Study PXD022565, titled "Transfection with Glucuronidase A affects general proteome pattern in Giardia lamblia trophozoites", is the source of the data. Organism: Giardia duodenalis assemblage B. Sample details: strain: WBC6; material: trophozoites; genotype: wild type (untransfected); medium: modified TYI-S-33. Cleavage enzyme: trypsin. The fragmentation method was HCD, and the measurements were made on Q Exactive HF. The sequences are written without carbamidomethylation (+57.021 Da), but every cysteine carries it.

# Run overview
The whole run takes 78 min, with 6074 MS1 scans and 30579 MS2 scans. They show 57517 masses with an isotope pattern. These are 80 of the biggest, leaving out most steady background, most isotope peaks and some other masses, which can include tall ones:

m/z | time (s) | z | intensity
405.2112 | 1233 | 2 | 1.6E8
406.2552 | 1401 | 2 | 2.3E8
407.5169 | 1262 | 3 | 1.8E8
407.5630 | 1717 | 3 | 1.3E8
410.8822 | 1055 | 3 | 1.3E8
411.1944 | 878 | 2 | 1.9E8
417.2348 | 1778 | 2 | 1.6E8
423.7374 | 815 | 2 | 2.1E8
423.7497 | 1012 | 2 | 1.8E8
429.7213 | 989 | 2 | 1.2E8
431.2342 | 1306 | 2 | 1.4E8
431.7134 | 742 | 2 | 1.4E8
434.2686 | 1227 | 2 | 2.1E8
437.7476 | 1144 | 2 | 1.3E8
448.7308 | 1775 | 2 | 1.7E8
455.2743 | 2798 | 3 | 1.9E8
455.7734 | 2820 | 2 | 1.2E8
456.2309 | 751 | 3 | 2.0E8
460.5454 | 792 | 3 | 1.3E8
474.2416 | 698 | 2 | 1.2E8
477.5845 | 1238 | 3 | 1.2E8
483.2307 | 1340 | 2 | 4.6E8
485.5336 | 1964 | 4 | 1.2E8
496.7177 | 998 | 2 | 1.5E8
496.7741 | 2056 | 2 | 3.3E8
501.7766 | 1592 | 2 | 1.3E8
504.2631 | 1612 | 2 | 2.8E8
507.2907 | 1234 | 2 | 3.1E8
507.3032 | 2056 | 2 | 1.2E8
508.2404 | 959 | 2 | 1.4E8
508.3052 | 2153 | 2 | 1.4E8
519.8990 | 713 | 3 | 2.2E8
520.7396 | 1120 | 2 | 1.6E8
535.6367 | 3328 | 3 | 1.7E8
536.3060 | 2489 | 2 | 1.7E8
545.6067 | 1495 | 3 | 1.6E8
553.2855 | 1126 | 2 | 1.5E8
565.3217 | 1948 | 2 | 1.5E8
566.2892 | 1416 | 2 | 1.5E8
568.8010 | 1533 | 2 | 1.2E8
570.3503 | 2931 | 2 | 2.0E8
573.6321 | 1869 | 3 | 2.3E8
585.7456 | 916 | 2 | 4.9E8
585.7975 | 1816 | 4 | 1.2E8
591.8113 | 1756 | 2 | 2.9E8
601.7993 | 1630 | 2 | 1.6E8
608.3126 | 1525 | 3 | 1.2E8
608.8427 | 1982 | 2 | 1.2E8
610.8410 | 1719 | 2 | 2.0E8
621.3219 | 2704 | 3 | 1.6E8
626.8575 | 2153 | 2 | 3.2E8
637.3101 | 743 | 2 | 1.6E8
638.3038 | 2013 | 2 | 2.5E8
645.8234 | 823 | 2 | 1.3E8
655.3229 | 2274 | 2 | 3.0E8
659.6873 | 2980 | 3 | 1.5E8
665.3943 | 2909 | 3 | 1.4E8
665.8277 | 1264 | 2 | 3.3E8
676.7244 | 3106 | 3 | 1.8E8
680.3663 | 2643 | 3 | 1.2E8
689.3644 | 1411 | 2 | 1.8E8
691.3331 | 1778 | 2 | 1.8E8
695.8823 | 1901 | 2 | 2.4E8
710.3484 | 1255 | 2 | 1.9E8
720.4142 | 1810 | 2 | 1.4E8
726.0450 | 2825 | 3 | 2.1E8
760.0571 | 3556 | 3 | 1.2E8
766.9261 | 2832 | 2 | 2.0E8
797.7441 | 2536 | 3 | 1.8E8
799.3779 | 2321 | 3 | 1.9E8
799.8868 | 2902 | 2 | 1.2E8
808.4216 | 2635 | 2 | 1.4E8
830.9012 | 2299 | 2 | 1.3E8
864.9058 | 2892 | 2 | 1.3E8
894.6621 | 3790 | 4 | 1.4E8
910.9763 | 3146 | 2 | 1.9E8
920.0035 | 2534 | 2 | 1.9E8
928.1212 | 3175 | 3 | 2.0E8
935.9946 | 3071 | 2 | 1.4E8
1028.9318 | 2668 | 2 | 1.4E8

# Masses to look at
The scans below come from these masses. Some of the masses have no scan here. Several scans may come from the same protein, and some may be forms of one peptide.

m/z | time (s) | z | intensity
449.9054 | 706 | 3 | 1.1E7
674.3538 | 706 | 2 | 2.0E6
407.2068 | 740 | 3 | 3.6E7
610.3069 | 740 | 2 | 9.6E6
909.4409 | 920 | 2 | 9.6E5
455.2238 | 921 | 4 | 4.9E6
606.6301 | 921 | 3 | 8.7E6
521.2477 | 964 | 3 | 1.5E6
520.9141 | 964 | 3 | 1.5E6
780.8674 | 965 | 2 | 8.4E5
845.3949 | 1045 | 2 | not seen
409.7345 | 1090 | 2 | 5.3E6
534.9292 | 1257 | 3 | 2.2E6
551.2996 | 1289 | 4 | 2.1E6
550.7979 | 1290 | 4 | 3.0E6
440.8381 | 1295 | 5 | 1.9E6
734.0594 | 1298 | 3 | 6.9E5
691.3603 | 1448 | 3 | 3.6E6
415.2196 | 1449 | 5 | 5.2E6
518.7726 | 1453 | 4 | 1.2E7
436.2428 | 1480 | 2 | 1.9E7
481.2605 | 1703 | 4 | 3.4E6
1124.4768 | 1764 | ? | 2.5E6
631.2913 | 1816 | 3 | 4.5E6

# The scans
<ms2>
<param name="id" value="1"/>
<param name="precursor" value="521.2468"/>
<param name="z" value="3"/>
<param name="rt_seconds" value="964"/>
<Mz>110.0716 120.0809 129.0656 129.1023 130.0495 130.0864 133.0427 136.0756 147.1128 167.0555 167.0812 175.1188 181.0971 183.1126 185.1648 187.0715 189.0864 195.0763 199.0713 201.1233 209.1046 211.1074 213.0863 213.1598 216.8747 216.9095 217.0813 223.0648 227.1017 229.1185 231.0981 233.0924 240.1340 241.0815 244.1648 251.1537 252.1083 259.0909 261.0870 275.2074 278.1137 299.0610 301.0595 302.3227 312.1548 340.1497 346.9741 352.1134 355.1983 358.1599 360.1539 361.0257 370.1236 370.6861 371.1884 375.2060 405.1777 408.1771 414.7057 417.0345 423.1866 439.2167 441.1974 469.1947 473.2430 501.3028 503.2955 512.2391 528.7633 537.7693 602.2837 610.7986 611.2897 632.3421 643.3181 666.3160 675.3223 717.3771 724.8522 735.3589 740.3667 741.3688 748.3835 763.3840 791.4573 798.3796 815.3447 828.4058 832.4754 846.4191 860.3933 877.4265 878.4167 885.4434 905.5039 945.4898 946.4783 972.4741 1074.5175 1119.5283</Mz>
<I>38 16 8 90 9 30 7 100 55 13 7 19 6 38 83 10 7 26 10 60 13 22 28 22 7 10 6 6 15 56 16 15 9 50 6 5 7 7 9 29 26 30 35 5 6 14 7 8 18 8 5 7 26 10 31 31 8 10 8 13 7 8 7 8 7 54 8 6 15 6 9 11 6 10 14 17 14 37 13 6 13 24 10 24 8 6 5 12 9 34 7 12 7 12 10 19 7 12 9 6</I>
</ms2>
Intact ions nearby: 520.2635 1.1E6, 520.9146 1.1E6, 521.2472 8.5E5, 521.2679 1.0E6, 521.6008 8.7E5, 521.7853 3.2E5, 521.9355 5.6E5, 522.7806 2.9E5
Peptide: EEEVEVESEPEKK as its M+1 isotope
ID confidence: high
Other possibilities: none found
Fragment annotation:
- y1-H2O, 129.1023
- y1-NH3, 130.0864
- y1, 147.1128
- a2, 231.0981
- b2-H2O, 241.0815
- y4(2+), 251.1537
- b2, 259.0909
- y2, 275.2074
- EEV-H2O internal, 340.1497
- PEK internal, 355.1983
- EEV internal, 358.1599
- b3-H2O, 370.1236
- y7-H2O(2+), 414.7057
- b4-H2O, 469.1947
- y8(2+), 473.2430
- y4, 501.3028
- y9-H2O(2+), 528.7633
- y9(2+), 537.7693
- y6, 717.3771
- y7-H2O, 828.4058
- y7, 846.4191
- y8, 945.4898

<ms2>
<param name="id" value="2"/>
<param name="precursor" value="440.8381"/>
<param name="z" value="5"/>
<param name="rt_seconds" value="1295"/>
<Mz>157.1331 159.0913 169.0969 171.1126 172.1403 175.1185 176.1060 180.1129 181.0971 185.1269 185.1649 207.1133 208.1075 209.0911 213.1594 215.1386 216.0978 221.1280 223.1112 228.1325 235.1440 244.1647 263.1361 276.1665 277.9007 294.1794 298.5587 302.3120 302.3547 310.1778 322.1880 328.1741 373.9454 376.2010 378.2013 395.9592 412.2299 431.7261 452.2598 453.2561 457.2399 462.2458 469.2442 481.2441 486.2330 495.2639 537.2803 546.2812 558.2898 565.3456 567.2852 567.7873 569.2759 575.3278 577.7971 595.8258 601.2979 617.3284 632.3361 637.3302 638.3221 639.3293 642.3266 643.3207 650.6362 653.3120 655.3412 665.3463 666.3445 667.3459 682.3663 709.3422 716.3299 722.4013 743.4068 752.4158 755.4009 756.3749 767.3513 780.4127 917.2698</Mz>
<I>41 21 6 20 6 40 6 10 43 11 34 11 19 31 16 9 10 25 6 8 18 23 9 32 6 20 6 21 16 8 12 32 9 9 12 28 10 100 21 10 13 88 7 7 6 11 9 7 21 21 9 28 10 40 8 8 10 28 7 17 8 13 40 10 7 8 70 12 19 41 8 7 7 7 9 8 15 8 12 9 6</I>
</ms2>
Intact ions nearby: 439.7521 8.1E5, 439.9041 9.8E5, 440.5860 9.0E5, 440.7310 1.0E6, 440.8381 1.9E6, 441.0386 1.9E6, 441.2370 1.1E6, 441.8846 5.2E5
Peptide: KEVEVHEHVNKQPAIWTR
ID confidence: fairly high
Other possibilities: none found
Fragment annotation:
- W immonium, 159.0913
- y1, 175.1185
- y3-NH3(2+), 223.1112
- y2, 276.1665
- y3, 462.2458
- b8-NH3(2+), 486.2330
- y4, 575.3278
- b10(2+), 601.2979
- b16(3+), 642.3266
- b11(2+), 665.3463
- y6, 743.4068

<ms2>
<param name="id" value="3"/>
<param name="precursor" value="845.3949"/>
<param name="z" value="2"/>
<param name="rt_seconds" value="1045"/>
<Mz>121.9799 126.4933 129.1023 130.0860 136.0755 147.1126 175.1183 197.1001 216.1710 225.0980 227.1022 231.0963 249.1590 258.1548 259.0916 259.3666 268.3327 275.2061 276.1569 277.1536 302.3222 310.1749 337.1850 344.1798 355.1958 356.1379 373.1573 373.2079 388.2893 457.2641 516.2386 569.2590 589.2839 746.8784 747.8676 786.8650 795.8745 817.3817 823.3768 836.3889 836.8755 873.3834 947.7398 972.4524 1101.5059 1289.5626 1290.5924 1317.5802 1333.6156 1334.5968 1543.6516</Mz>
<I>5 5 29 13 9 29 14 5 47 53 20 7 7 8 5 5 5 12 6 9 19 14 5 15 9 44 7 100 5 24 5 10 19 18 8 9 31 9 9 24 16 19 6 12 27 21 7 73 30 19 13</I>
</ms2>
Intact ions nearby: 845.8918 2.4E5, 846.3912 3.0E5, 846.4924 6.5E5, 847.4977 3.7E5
Peptide: TREEEVEVESEPEK
ID confidence: high
Other possibilities: none found
Fragment annotation:
- y1-H2O, 129.1023
- y1-NH3, 130.0860
- y1, 147.1126
- EP internal, 227.1022
- EE-CO internal, 231.0963
- b2, 258.1548
- EE internal, 259.0916
- y2, 276.1569
- y3-H2O, 355.1958
- y3, 373.2079
- b4, 516.2386
- y5, 589.2839
- y7, 817.3817
- precursor-H2O(2+), 836.3889
- precursor-NH3(2+), 836.8755
- b7, 873.3834
- b8, 972.4524
- b9, 1101.5059
- b11, 1317.5802
- b13, 1543.6516

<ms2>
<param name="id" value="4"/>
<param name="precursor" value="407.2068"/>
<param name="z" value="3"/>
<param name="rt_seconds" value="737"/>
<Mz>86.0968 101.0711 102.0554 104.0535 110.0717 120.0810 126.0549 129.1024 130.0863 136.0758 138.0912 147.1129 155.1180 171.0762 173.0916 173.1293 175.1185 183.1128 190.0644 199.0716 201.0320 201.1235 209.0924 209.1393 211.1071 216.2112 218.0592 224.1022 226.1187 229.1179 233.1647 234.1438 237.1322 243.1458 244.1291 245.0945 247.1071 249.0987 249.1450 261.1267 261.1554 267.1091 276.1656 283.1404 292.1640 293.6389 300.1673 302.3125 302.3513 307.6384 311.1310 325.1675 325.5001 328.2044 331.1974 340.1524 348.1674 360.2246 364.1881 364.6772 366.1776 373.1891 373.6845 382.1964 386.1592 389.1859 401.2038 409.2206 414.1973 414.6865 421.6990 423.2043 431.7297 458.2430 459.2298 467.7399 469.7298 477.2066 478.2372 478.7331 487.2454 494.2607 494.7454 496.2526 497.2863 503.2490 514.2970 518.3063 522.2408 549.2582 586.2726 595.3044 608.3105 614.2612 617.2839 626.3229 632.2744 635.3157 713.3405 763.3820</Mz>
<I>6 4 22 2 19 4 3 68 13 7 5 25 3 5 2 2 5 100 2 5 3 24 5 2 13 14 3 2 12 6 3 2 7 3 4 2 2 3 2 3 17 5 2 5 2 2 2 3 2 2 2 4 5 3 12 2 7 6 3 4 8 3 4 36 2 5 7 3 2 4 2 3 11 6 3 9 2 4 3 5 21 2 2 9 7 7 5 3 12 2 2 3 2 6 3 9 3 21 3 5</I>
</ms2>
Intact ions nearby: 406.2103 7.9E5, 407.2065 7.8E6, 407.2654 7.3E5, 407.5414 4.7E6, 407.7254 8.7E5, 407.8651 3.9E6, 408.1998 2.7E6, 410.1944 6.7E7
Peptide: EVEVHEHVNK
ID confidence: high
Other possibilities: none found
Fragment annotation:
- a1, 102.0554
- H immonium, 110.0717
- y1-H2O, 129.1024
- y1-NH3, 130.0863
- y1, 147.1129
- a2, 201.1235
- b2-H2O, 211.1071
- b2, 229.1179
- y2-H2O, 243.1458
- y2-NH3, 244.1291
- y4(2+), 249.1450
- y2, 261.1554
- b3-H2O, 340.1524
- EVH-H2O internal, 348.1674
- y3, 360.2246
- EVH internal, 366.1776
- y6-H2O(2+), 373.1891
- y6-NH3(2+), 373.6845
- y6(2+), 382.1964
- precursor-H2O(3+), 401.2038
- y7(2+), 431.7297
- y8-H2O(2+), 487.2454
- y8(2+), 496.2526
- y4, 497.2863
- y5-H2O, 608.3105
- y5, 626.3229
- y6, 763.3820

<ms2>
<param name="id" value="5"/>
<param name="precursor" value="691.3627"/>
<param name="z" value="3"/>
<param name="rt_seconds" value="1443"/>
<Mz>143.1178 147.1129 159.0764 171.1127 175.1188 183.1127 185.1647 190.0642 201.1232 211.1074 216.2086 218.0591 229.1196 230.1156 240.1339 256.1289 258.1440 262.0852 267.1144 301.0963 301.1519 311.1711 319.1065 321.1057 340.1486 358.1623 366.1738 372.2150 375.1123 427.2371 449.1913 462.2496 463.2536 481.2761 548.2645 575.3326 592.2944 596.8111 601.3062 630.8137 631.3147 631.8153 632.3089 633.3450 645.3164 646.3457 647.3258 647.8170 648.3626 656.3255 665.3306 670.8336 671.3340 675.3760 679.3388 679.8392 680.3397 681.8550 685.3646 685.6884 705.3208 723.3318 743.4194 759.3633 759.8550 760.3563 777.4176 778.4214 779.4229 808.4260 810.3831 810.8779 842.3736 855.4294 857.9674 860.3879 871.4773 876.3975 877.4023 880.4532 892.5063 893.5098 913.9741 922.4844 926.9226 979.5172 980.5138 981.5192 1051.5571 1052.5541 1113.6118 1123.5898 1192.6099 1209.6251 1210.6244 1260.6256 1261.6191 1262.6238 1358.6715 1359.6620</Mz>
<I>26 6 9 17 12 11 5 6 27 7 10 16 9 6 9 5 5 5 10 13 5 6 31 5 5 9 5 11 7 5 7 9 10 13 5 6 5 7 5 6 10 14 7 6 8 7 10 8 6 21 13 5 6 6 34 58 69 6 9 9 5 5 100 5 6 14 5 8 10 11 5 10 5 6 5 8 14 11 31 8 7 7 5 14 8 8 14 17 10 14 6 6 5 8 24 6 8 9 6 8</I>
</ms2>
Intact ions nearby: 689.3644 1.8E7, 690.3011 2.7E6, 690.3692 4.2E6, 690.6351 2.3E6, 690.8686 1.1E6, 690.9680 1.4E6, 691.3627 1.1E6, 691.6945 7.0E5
Against scan 2, the neutral mass is about 128.09 Da lighter. The peaks in common include that scan's y1, y3, y4 and y6. Shifted by that mass, divided by the ion's charge: that scan's b11(2+) to 601.3062 (b10(2+) here).
Peptide: EVEVHEHVNKQPAIWTR
ID confidence: high
Other possibilities: none found
Fragment annotation:
- y1, 175.1188
- a2, 201.1232
- b2-H2O, 211.1074
- b2, 229.1196
- b3-H2O, 340.1486
- b3, 358.1623
- y6(2+), 372.2150
- y7-H2O(2+), 427.2371
- y3, 462.2496
- y4, 575.3326
- b10-H2O(2+), 592.2944
- b10(2+), 601.3062
- b11-H2O(2+), 656.3255
- b11(2+), 665.3306
- y11(2+), 675.3760
- precursor-H2O(3+), 685.3646
- precursor-NH3(3+), 685.6884
- b6-H2O, 705.3208
- b6, 723.3318
- y6, 743.4194
- y13(2+), 808.4260
- b7-H2O, 842.3736
- y14(2+), 857.9674
- b7, 860.3879
- y7, 871.4773
- y15-NH3(2+), 913.9741
- y15(2+), 922.4844
- y9, 1113.6118

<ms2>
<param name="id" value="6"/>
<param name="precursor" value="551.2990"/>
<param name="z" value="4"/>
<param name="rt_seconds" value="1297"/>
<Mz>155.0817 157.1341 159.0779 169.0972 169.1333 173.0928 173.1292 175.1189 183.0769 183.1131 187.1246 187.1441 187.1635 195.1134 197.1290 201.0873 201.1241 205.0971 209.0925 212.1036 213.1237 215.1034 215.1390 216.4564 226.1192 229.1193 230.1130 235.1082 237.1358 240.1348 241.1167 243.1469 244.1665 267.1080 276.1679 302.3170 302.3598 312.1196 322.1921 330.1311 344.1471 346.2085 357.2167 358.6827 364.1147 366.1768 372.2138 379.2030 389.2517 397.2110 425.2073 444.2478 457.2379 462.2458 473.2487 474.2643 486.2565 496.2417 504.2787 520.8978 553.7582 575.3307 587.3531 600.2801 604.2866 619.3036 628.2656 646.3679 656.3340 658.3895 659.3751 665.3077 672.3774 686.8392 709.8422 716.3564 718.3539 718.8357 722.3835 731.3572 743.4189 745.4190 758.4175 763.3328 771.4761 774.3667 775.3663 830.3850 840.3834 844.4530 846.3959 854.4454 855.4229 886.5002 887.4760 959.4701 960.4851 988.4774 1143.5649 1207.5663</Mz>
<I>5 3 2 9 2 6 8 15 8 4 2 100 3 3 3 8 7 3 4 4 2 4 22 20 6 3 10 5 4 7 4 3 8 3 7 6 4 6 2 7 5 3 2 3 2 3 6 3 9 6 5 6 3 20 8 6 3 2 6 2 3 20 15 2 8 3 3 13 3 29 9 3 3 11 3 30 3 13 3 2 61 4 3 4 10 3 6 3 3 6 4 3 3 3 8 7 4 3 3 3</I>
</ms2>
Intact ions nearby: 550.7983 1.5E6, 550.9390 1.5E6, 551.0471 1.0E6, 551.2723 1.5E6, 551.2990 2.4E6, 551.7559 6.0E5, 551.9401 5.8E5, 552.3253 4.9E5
Peptide: KEVEVHEHVNKQPAIWTR as its M+2 isotope
ID confidence: high
Other possibilities: none found
Fragment annotation:
- y1, 175.1189
- b2-H2O, 240.1348
- b2-NH3, 241.1167
- y2, 276.1679
- b3, 357.2167
- EVH internal, 366.1768
- y6(2+), 372.2138
- y3, 462.2458
- b4, 486.2565
- y4, 575.3307
- y5, 646.3679
- b6, 722.3835
- y6, 743.4189
- y7-NH3, 854.4454
- a8, 960.4851
- b8, 988.4774

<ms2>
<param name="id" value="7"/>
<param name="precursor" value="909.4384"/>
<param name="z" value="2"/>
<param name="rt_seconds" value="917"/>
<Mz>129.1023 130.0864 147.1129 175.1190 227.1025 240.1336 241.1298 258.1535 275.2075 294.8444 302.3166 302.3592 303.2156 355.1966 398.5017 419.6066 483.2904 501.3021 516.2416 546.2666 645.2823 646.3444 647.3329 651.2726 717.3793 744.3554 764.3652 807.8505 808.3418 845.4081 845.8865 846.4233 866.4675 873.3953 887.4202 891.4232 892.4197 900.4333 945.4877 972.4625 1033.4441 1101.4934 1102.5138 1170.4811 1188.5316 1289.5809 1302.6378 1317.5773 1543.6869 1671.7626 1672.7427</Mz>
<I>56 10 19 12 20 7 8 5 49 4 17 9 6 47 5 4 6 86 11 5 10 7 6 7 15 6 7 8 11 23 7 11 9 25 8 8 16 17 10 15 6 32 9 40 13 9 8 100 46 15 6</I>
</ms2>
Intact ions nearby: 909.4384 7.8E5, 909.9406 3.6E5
Relative to scan 3, the neutral mass is about 128.09 Da heavier. Recurring here: that scan's b2, b4, b7, b8, b9, b11 and y1. Moved by the same mass: that scan's b13 to 1671.7626 (b14 here), y3 to 501.3021 (y4 here), y5 to 717.3793 (y6 here), y7 to 945.4877 (y8 here).
Peptide: TREEEVEVESEPEKK
ID confidence: high
Other possibilities: none found
Fragment annotation:
- y1-H2O, 129.1023
- y1-NH3, 130.0864
- y1, 147.1129
- EP internal, 227.1025
- b2-NH3, 241.1298
- b2, 258.1535
- y2, 275.2075
- PEK internal, 355.1966
- y4-H2O, 483.2904
- y4, 501.3021
- b4, 516.2416
- b5, 645.2823
- y6, 717.3793
- b6, 744.3554
- y7, 846.4233
- b7, 873.3953
- precursor-H2O(2+), 900.4333
- y8, 945.4877
- b8, 972.4625
- b9, 1101.4934
- b10, 1188.5316
- a11, 1289.5809
- y11, 1302.6378
- b11, 1317.5773
- b13, 1543.6869
- b14, 1671.7626

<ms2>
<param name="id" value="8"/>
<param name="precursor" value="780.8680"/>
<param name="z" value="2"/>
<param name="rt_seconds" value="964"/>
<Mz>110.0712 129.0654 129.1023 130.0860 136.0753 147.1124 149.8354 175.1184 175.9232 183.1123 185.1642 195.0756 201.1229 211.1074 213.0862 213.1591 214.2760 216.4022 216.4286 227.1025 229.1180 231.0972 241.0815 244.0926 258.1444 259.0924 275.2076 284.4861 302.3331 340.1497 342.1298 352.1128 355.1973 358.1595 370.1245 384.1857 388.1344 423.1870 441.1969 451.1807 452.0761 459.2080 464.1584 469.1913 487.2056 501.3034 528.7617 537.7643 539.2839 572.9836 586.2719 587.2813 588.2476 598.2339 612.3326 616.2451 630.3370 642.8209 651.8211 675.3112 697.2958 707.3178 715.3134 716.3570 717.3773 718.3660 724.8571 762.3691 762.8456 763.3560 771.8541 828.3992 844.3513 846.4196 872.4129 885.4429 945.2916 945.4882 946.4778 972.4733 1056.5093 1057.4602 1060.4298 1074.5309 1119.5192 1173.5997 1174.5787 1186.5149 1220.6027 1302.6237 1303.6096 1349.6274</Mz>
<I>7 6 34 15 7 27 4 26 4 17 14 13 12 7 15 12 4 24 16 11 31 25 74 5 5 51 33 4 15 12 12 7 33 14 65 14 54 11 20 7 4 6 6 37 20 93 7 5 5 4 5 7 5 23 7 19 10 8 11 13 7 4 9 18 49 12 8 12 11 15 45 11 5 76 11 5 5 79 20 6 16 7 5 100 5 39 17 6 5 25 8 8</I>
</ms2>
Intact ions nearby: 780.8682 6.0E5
Against scan 7, this peptide measures about 257.14 Da lighter. Recurring here: scan 7's y1, y2, y4, y6, y7 and y8. Shifted by that mass: scan 7's b5 to 388.1344 (b3 here), b6 to 487.2056 (b4 here), b7 to 616.2451 (b5 here), b8 to 715.3134 (b6 here), b9 to 844.3513 (b7 here).
Peptide: EEEVEVESEPEKK
ID confidence: high
Other possibilities: none found
Fragment annotation:
- y1-H2O, 129.1023
- y1-NH3, 130.0860
- y1, 147.1124
- EV-CO internal, 201.1229
- EV-H2O internal, 211.1074
- EP internal, 227.1025
- EV internal, 229.1180
- a2, 231.0972
- b2-H2O, 241.0815
- EK internal, 258.1444
- b2, 259.0924
- y2, 275.2076
- EEV-H2O internal, 340.1497
- PEK internal, 355.1973
- EEV internal, 358.1595
- b3-H2O, 370.1245
- b3, 388.1344
- a4, 459.2080
- b4-H2O, 469.1913
- b4, 487.2056
- y4, 501.3034
- y9-H2O(2+), 528.7617
- y9(2+), 537.7643
- a5, 588.2476
- b5-H2O, 598.2339
- y5-H2O, 612.3326
- b5, 616.2451
- y11-H2O(2+), 642.8209
- y11(2+), 651.8211
- b6, 715.3134
- y6, 717.3773
- precursor-H2O(2+), 771.8541
- b7, 844.3513
- y7, 846.4196
- y8, 945.4882
- b9, 1060.4298
- y9, 1074.5309
- y10, 1173.5997

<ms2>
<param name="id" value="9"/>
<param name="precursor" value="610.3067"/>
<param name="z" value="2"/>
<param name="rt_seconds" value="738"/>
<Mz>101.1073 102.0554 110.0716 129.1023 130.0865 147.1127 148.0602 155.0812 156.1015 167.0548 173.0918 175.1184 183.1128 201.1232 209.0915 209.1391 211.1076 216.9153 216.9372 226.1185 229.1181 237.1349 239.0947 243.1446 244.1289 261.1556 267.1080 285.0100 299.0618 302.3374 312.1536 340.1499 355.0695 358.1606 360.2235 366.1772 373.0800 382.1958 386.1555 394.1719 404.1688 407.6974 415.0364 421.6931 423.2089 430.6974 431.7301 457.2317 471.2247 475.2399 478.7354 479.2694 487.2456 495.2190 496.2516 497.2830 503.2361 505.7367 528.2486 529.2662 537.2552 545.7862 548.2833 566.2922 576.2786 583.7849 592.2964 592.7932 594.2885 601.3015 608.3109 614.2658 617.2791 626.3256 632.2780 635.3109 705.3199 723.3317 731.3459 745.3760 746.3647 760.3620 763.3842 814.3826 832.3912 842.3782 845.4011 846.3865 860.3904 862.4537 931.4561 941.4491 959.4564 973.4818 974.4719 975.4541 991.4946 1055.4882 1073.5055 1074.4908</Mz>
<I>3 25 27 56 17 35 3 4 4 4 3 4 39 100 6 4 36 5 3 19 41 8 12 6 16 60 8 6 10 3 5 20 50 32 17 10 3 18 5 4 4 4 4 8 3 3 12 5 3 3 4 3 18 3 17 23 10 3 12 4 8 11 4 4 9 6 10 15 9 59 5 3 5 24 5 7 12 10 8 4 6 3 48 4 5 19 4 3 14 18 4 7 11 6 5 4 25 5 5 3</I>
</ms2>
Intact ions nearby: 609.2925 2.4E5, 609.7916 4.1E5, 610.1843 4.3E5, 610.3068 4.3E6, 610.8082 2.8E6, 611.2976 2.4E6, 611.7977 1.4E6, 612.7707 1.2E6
The same neutral mass as scan 4, in a different charge state and at about the same time. The peaks in common include that scan's y2, y3, y4, y5, y6, y6(2+), y7(2+) and y8(2+).
Peptide: EVEVHEHVNK
ID confidence: high
Other possibilities: none found
Fragment annotation:
- K immonium, 101.1073
- a1, 102.0554
- H immonium, 110.0716
- y1-H2O, 129.1023
- y1-NH3, 130.0865
- y1, 147.1127
- a2, 201.1232
- VH-CO internal, 209.1391
- b2-H2O, 211.1076
- b2, 229.1181
- VH internal, 237.1349
- y2-H2O, 243.1446
- y2-NH3, 244.1289
- y2, 261.1556
- HE internal, 267.1080
- b3-H2O, 340.1499
- b3, 358.1606
- y3, 360.2235
- EVH internal, 366.1772
- y6(2+), 382.1958
- HEH-H2O internal, 386.1555
- HEH internal, 404.1688
- b7-H2O(2+), 421.6931
- b7(2+), 430.6974
- y7(2+), 431.7301
- b4, 457.2317
- b8-H2O(2+), 471.2247
- y4-H2O, 479.2694
- y8-H2O(2+), 487.2456
- EVHE internal, 495.2190
- y8(2+), 496.2516
- y4, 497.2830
- VHEH internal, 503.2361
- b9-H2O(2+), 528.2486
- b9(2+), 537.2552
- y9(2+), 545.7862
- a5, 566.2922
- b5-H2O, 576.2786
- b5, 594.2885
- precursor-H2O(2+), 601.3015
- y5-H2O, 608.3109
- y5, 626.3256
- b6-H2O, 705.3199
- b6, 723.3317
- y6-H2O, 745.3760
- y6-NH3, 746.3647
- y6, 763.3842
- a7, 832.3912
- b7-H2O, 842.3782
- b7, 860.3904
- y7, 862.4537
- b8-H2O, 941.4491
- b8, 959.4564
- y8-H2O, 973.4818
- y8-NH3, 974.4719
- y8, 991.4946
- b9-H2O, 1055.4882
- b9, 1073.5055

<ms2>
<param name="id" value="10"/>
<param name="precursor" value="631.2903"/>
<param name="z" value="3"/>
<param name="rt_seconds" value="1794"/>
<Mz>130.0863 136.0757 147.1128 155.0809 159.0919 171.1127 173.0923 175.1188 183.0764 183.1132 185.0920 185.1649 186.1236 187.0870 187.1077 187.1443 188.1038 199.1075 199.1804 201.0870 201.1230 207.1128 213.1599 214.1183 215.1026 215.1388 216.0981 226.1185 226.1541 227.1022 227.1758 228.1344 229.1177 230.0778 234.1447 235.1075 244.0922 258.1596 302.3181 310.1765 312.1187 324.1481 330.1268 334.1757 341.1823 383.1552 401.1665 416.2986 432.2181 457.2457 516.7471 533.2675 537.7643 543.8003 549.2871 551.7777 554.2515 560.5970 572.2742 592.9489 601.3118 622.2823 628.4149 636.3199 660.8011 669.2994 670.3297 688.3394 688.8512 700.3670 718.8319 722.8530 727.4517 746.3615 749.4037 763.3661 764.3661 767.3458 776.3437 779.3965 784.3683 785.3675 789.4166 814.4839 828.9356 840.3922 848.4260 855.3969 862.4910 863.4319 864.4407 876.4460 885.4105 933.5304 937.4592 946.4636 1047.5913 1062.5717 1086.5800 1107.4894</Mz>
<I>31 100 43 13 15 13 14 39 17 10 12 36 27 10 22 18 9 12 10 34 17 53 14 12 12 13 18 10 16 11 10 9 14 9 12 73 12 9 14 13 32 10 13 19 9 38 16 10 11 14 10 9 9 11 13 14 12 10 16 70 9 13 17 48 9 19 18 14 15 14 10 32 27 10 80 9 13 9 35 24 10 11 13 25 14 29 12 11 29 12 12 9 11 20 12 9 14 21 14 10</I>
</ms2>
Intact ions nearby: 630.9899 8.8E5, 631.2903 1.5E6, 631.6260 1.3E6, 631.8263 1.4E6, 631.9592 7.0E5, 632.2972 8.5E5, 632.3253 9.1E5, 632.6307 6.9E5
Peptide: DPKDVTEDEYKDFYK
ID confidence: high
Other possibilities: none found
Fragment annotation:
- y1-NH3, 130.0863
- Y immonium, 136.0757
- y1, 147.1128
- a2, 185.0920
- y2, 310.1765
- b3, 341.1823
- y6(2+), 432.2181
- y3, 457.2457
- y8(2+), 554.2515
- y13(3+), 560.5970
- y4, 572.2742
- y14(3+), 592.9489
- b11(2+), 660.8011
- y10(2+), 669.2994
- y5, 700.3670
- y11(2+), 718.8319
- y12(2+), 776.3437
- b7, 785.3675
- y13(2+), 840.3922
- y6, 863.4319
- y6 iso1, 864.4407
- y8, 1107.4894
Looks chimeric with: EAEAIISSDLSK (2+, m/z 631.83): b2 201.0870, y2 234.1447, b3 330.1268, b4 401.1665, y5 549.2871, y6 636.3199, y7 749.4037, y8 862.4910, y9 933.5304, y10 1062.5717

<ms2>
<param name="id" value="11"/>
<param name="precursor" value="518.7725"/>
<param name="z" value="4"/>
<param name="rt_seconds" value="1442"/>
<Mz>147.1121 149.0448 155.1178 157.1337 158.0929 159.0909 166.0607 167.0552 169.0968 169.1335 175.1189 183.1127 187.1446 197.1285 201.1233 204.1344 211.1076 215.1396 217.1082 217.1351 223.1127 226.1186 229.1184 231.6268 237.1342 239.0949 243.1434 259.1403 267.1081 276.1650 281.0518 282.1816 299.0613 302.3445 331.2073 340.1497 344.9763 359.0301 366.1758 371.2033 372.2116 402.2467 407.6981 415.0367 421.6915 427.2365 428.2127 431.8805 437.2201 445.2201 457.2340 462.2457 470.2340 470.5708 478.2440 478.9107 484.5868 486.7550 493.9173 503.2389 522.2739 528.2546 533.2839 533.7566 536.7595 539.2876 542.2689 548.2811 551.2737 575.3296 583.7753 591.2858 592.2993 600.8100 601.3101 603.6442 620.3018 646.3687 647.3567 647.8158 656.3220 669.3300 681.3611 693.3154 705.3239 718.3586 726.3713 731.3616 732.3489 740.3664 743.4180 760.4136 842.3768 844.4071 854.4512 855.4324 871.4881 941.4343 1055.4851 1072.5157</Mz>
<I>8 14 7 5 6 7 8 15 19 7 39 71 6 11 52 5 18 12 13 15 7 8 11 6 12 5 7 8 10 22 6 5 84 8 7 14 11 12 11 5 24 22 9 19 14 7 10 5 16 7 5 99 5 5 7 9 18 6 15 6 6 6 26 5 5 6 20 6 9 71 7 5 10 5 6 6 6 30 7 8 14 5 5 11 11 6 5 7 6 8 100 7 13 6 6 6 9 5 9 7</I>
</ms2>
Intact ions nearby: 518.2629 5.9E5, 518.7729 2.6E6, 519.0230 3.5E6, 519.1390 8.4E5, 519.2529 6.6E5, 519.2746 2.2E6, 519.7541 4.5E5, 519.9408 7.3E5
The same neutral mass as scan 5, in a different charge state and at about the same time. Shared peaks include that scan's b2, b10(2+), y1, y3, y4, y6, y6(2+) and y7.
Peptide: EVEVHEHVNKQPAIWTR
ID confidence: high
Other possibilities: none found
Fragment annotation:
- y1-NH3, 158.0929
- W immonium, 159.0909
- PA internal, 169.0968
- y1, 175.1189
- a2, 201.1233
- b2-H2O, 211.1076
- y3-NH3(2+), 223.1127
- QP internal, 226.1186
- b2, 229.1184
- y3(2+), 231.6268
- VH internal, 237.1342
- NK internal, 243.1434
- y2-NH3, 259.1403
- HE internal, 267.1081
- y2, 276.1650
- PAI internal, 282.1816
- b3-H2O, 340.1497
- EVH internal, 366.1758
- NKQ internal, 371.2033
- y6(2+), 372.2116
- b7-H2O(2+), 421.6915
- y7-H2O(2+), 427.2365
- y3-NH3, 445.2201
- b4, 457.2340
- y3, 462.2457
- VHEH internal, 503.2389
- b9-H2O(2+), 528.2546
- y13(3+), 539.2876
- y4, 575.3296
- b10-H2O(2+), 592.2993
- b10(2+), 601.3101
- y5, 646.3687
- b11-H2O(2+), 656.3220
- b6-H2O, 705.3239
- b13-H2O(2+), 740.3664
- y6, 743.4180
- b7-H2O, 842.3768
- y7-NH3, 854.4512
- y7, 871.4881
- b9-H2O, 1055.4851
Looks chimeric with: ETGKPVSYCMAGVR (3+, m/z 518.92): y3 331.2073, y4 402.2467, y5 533.2839, y6 693.3154

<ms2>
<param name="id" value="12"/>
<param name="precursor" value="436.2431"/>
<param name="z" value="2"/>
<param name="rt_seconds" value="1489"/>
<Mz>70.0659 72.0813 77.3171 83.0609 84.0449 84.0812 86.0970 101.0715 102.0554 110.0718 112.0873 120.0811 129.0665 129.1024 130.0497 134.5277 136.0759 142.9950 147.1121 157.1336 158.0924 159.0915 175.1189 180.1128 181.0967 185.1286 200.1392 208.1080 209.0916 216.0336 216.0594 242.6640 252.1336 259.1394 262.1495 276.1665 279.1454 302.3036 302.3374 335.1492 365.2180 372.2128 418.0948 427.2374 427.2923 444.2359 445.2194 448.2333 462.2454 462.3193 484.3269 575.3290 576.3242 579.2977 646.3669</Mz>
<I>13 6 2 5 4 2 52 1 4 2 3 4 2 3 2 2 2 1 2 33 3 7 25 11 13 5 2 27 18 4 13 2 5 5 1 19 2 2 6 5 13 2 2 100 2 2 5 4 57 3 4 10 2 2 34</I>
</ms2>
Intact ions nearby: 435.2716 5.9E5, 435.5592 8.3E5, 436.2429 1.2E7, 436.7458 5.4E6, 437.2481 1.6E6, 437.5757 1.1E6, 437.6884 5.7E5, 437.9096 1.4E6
Relative to scan 11, the neutral mass is about 1200.59 Da lighter. Shared peaks include that scan's y1, y2, y3, y4, y5 and y6(2+).
Peptide: QPAIWTR
ID confidence: high
Other possibilities: none found
Fragment annotation:
- P immonium, 70.0659
- Q-NH3 immonium, 84.0449
- L/I immonium, 86.0970
- a1, 101.0715
- R-NH3 immonium, 112.0873
- AI-CO internal, 157.1336
- y1-NH3, 158.0924
- W immonium, 159.0915
- y1, 175.1189
- AI internal, 185.1286
- b2-H2O, 208.1080
- b2-NH3, 209.0916
- y2-NH3, 259.1394
- y2, 276.1665
- b3-H2O, 279.1454
- y6(2+), 372.2128
- precursor-H2O(2+), 427.2374
- y3-H2O, 444.2359
- y3-NH3, 445.2194
- y3, 462.2454
- y4, 575.3290
- b5-NH3, 579.2977
- y5, 646.3669

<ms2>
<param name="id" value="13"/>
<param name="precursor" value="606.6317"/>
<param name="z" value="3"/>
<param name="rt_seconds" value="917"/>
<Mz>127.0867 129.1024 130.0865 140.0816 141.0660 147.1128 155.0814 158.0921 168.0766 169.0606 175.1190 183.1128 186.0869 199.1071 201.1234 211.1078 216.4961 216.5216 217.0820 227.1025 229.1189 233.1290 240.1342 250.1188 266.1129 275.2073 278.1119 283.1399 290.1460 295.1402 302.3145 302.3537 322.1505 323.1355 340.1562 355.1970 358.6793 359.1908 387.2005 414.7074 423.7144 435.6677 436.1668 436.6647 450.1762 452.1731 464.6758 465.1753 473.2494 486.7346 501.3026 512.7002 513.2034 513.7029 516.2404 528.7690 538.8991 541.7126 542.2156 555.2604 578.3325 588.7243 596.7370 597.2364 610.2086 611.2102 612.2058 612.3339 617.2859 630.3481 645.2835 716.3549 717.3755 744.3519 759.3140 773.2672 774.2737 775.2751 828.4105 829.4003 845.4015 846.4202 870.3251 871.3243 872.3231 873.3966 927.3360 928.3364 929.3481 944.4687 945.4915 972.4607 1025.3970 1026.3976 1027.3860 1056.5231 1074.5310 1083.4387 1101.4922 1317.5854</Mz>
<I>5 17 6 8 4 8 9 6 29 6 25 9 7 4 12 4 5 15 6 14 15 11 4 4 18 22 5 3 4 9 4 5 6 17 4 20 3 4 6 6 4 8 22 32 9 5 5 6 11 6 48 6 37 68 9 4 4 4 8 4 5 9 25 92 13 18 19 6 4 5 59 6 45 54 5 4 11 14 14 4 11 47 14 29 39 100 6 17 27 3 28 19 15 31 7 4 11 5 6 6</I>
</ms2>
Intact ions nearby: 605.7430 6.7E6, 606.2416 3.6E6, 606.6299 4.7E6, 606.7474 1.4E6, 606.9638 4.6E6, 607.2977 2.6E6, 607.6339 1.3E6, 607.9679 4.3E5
Same neutral mass as scan 7, at another charge and at about the same time. Shared peaks include that scan's b9, b11, y1, y2, y4, y6, y7 and y8.
Peptide: TREEEVEVESEPEKK
ID confidence: high
Other possibilities: none found
Fragment annotation:
- y1-H2O, 129.1024
- y1-NH3, 130.0865
- y1, 147.1128
- y2, 275.2073
- PEK internal, 355.1970
- y6(2+), 359.1908
- b3, 387.2005
- y7-H2O(2+), 414.7074
- y7(2+), 423.7144
- y8(2+), 473.2494
- b8(2+), 486.7346
- y4, 501.3026
- b4, 516.2404
- y9-H2O(2+), 528.7690
- y5-H2O, 612.3339
- a5, 617.2859
- y5, 630.3481
- b5, 645.2835
- y12(2+), 716.3549
- y6, 717.3755
- b6, 744.3519
- y7-H2O, 828.4105
- y7-NH3, 829.4003
- a7, 845.4015
- y7, 846.4202
- b7, 873.3966
- a8, 944.4687
- y8, 945.4915
- b8, 972.4607
- y9-H2O, 1056.5231
- y9, 1074.5310
- b9, 1101.4922
- b11, 1317.5854
Looks chimeric with: QGPGPYCCDR (2+, m/z 605.24): y1 175.1190, b2 186.0869, b3 283.1399, y2 290.1460, y3 450.1762, y4 610.2086, y5 773.2672, y6 870.3251

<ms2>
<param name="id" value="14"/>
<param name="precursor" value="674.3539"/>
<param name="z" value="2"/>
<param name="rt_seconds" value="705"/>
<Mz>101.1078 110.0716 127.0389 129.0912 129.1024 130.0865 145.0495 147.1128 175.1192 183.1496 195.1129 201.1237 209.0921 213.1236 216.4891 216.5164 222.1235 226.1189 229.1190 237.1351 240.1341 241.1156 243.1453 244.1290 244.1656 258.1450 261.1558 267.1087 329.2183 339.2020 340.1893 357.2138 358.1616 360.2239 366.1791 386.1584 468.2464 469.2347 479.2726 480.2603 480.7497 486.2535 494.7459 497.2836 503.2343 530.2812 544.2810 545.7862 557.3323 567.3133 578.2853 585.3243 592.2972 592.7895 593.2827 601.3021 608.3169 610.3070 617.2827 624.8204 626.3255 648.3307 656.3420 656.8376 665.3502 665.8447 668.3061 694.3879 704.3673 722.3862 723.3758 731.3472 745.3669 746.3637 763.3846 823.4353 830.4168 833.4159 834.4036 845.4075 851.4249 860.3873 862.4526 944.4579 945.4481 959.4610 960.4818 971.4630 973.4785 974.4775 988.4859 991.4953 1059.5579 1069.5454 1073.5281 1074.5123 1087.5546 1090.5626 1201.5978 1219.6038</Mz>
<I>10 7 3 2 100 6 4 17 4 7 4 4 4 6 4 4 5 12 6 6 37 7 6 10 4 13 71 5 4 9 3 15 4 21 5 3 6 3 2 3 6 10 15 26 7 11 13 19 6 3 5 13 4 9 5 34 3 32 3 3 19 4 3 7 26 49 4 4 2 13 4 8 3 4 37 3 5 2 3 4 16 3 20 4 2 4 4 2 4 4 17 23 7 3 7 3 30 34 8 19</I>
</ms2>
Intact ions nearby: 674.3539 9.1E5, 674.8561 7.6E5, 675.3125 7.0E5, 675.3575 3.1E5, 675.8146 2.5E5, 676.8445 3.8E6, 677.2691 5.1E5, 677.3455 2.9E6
Compared with scan 9, the neutral mass is about 128.09 Da heavier. Shared peaks include that scan's y2, y3, y4, y5, y6, y7, y8 and y9(2+). Moved by the same mass: scan 9's b2 to 357.2138 (b3 here), b3 to 486.2535 (b4 here), b4 to 585.3243 (b5 here), b5 to 722.3862 (b6 here), b6 to 851.4249 (b7 here).
Peptide: KEVEVHEHVNK
ID confidence: high
Other possibilities: none found
Fragment annotation:
- a1, 101.1078
- H immonium, 110.0716
- y1-H2O, 129.1024
- y1-NH3, 130.0865
- y1, 147.1128
- EV-CO internal, 201.1237
- EV internal, 229.1190
- VH internal, 237.1351
- b2-H2O, 240.1341
- b2-NH3, 241.1156
- y2-H2O, 243.1453
- y2-NH3, 244.1290
- b2, 258.1450
- y2, 261.1558
- HE internal, 267.1087
- a3, 329.2183
- b3-H2O, 339.2020
- b3-NH3, 340.1893
- b3, 357.2138
- EVE internal, 358.1616
- y3, 360.2239
- EVH internal, 366.1791
- b4-H2O, 468.2464
- y4-H2O, 479.2726
- y4-NH3, 480.2603
- b4, 486.2535
- b8(2+), 494.7459
- y4, 497.2836
- VHEH internal, 503.2343
- b9(2+), 544.2810
- y9(2+), 545.7862
- a5, 557.3323
- b5-H2O, 567.3133
- b5, 585.3243
- b10-H2O(2+), 592.2972
- b10-NH3(2+), 592.7895
- b10(2+), 601.3021
- y5-H2O, 608.3169
- y10(2+), 610.3070
- y5, 626.3255
- precursor-H2O(2+), 665.3502
- precursor-NH3(2+), 665.8447
- a6, 694.3879
- b6-H2O, 704.3673
- b6, 722.3862
- y6-H2O, 745.3669
- y6-NH3, 746.3637
- y6, 763.3846
- a7, 823.4353
- b7-H2O, 833.4159
- b7-NH3, 834.4036
- b7, 851.4249
- y7, 862.4526
- b8-NH3, 971.4630
- y8-H2O, 973.4785
- y8-NH3, 974.4775
- b8, 988.4859
- y8, 991.4953
- a9, 1059.5579
- b9-H2O, 1069.5454
- y9-NH3, 1073.5281
- b9, 1087.5546
- y9, 1090.5626
- b10, 1201.5978
- y10, 1219.6038

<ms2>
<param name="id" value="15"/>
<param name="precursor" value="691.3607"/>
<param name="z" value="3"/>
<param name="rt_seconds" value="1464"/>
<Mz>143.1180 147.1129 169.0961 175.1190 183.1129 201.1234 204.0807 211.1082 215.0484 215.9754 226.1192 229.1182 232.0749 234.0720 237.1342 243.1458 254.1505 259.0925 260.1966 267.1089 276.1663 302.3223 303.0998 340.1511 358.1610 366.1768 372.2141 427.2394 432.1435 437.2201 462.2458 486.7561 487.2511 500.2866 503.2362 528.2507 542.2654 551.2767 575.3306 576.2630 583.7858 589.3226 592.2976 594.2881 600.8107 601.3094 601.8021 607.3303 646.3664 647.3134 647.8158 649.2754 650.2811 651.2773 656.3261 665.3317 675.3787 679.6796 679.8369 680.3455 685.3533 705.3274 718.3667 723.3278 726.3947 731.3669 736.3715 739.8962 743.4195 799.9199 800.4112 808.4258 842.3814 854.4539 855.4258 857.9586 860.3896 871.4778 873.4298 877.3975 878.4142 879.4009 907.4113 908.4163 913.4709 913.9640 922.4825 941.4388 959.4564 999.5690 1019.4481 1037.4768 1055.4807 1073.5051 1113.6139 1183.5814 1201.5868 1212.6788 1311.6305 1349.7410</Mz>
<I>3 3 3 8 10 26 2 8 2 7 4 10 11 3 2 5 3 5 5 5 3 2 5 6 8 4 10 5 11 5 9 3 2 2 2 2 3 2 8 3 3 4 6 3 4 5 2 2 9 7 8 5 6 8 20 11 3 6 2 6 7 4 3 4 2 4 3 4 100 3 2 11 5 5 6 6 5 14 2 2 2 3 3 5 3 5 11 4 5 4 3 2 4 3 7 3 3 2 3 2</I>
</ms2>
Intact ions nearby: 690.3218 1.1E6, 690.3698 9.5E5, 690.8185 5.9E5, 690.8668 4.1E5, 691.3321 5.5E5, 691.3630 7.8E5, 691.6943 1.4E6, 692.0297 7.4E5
Same neutral mass as scan 11, at another charge and at about the same time. Recurring here: that scan's y1, y2, y3, y4, y5, y6, y6(2+) and y7.
Peptide: EVEVHEHVNKQPAIWTR
ID confidence: high
Other possibilities: none found
Fragment annotation:
- PA internal, 169.0961
- y1, 175.1190
- a2, 201.1234
- b2-H2O, 211.1082
- QP internal, 226.1192
- b2, 229.1182
- VH internal, 237.1342
- NK internal, 243.1458
- HE internal, 267.1089
- y2, 276.1663
- b3-H2O, 340.1511
- b3, 358.1610
- EVH internal, 366.1768
- y6(2+), 372.2141
- y7-H2O(2+), 427.2394
- y3, 462.2458
- y8(2+), 500.2866
- VHEH internal, 503.2362
- b9-H2O(2+), 528.2507
- y4, 575.3306
- b10-H2O(2+), 592.2976
- b5, 594.2881
- y5, 646.3664
- b11-H2O(2+), 656.3261
- b11(2+), 665.3317
- y11(2+), 675.3787
- precursor-H2O(3+), 685.3533
- b6, 723.3278
- y6-NH3, 726.3947
- y12(2+), 739.8962
- y6, 743.4195
- y13-NH3(2+), 799.9199
- y13(2+), 808.4258
- b7-H2O, 842.3814
- y7-NH3, 854.4539
- y14(2+), 857.9586
- b7, 860.3896
- y7, 871.4778
- y15-H2O(2+), 913.4709
- y15-NH3(2+), 913.9640
- y15(2+), 922.4825
- b8-H2O, 941.4388
- b8, 959.4564
- y8, 999.5690
- b9-H2O, 1055.4807
- b9, 1073.5051
- y9, 1113.6139
- b10-H2O, 1183.5814
- b10, 1201.5868
- y10, 1212.6788
- y11, 1349.7410

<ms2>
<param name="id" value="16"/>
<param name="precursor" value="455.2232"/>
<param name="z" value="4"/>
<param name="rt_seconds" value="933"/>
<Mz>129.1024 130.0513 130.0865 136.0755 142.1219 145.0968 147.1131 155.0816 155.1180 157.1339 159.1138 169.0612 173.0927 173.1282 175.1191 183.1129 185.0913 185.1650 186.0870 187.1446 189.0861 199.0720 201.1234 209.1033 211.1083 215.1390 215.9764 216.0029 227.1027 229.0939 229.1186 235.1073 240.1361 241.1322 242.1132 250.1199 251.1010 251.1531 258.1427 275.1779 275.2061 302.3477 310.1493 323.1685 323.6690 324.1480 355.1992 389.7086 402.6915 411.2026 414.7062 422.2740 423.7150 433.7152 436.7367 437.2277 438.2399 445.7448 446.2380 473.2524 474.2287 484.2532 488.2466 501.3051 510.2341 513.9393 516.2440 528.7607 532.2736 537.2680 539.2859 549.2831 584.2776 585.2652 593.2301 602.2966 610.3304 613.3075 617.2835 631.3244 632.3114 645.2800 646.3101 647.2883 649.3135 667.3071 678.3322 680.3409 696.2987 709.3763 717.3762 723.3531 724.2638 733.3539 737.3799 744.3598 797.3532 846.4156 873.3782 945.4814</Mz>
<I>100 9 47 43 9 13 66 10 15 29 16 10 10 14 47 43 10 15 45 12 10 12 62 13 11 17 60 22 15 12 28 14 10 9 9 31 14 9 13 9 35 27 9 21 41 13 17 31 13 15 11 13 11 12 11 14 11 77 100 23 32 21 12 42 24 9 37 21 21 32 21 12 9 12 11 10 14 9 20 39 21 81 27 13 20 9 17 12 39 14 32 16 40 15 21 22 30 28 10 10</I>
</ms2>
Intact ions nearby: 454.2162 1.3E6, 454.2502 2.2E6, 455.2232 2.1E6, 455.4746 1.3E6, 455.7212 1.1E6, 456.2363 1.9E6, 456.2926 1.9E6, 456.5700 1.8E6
Same neutral mass as scan 7, at another charge and at about the same time. Shared peaks include that scan's b6, b7, y1, y2, y4, y6, y7 and y8.
Peptide: TREEEVEVESEPEKK
ID confidence: high
Other possibilities: none found
Fragment annotation:
- y1-H2O, 129.1024
- y1-NH3, 130.0865
- y1, 147.1131
- b2-NH3, 241.1322
- y4(2+), 251.1531
- y2, 275.2061
- PEK internal, 355.1992
- y7-H2O(2+), 414.7062
- y7(2+), 423.7150
- y8(2+), 473.2524
- a4, 488.2466
- y4, 501.3051
- b4, 516.2440
- y9-H2O(2+), 528.7607
- y5-NH3, 613.3075
- a5, 617.2835
- b5, 645.2800
- y6, 717.3762
- b6, 744.3598
- y7, 846.4156
- b7, 873.3782
- y8, 945.4814

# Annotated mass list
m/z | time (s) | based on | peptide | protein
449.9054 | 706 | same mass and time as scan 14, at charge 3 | KEVEVHEHVNK | Heat shock protein HSP 90-alpha (A0A132NNY9)
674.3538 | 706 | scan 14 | KEVEVHEHVNK | Heat shock protein HSP 90-alpha (A0A132NNY9)
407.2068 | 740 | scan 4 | EVEVHEHVNK | Heat shock protein HSP 90-alpha (A0A132NNY9)
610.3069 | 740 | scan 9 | EVEVHEHVNK | Heat shock protein HSP 90-alpha (A0A132NNY9)
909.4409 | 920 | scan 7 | TREEEVEVESEPEKK | Heat shock protein HSP 90-alpha (A0A132NNY9)
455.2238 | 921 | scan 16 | TREEEVEVESEPEKK | Heat shock protein HSP 90-alpha (A0A132NNY9)
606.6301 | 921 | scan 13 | TREEEVEVESEPEKK | Heat shock protein HSP 90-alpha (A0A132NNY9)
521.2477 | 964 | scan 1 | EEEVEVESEPEKK as its M+1 isotope | Heat shock protein HSP 90-alpha (A0A132NNY9)
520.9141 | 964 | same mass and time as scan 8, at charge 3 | EEEVEVESEPEKK | Heat shock protein HSP 90-alpha (A0A132NNY9)
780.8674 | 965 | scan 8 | EEEVEVESEPEKK | Heat shock protein HSP 90-alpha (A0A132NNY9)
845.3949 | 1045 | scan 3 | TREEEVEVESEPEK | Heat shock protein HSP 90-alpha (A0A132NNY9)
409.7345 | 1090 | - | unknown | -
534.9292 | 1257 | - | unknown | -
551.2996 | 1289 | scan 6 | KEVEVHEHVNKQPAIWTR as its M+2 isotope | Heat shock protein HSP 90-alpha (A0A132NNY9)
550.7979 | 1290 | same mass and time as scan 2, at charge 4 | KEVEVHEHVNKQPAIWTR | Heat shock protein HSP 90-alpha (A0A132NNY9)
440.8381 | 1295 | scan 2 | KEVEVHEHVNKQPAIWTR | Heat shock protein HSP 90-alpha (A0A132NNY9)
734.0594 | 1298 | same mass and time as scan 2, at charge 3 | KEVEVHEHVNKQPAIWTR | Heat shock protein HSP 90-alpha (A0A132NNY9)
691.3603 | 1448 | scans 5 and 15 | EVEVHEHVNKQPAIWTR | Heat shock protein HSP 90-alpha (A0A132NNY9)
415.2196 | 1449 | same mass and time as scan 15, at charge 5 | EVEVHEHVNKQPAIWTR | Heat shock protein HSP 90-alpha (A0A132NNY9)
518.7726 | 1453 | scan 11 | EVEVHEHVNKQPAIWTR | Heat shock protein HSP 90-alpha (A0A132NNY9)
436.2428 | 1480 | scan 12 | QPAIWTR | Heat shock protein HSP 90-alpha (A0A132NNY9)
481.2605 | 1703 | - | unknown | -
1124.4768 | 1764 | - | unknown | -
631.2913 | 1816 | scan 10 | DPKDVTEDEYKDFYK | Heat shock protein HSP 90-alpha (A0A132NNY9)

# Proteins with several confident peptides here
- Scans 1, 2, 3, 4, 5, 6, 7, 8, 9, 10, 11, 12, 13, 14, 15 and 16: 9 peptides of Heat shock protein HSP 90-alpha (QR46_4218, A0A132NNY9). These scans cover residues 213-227 and 260-292 of its 372 residues.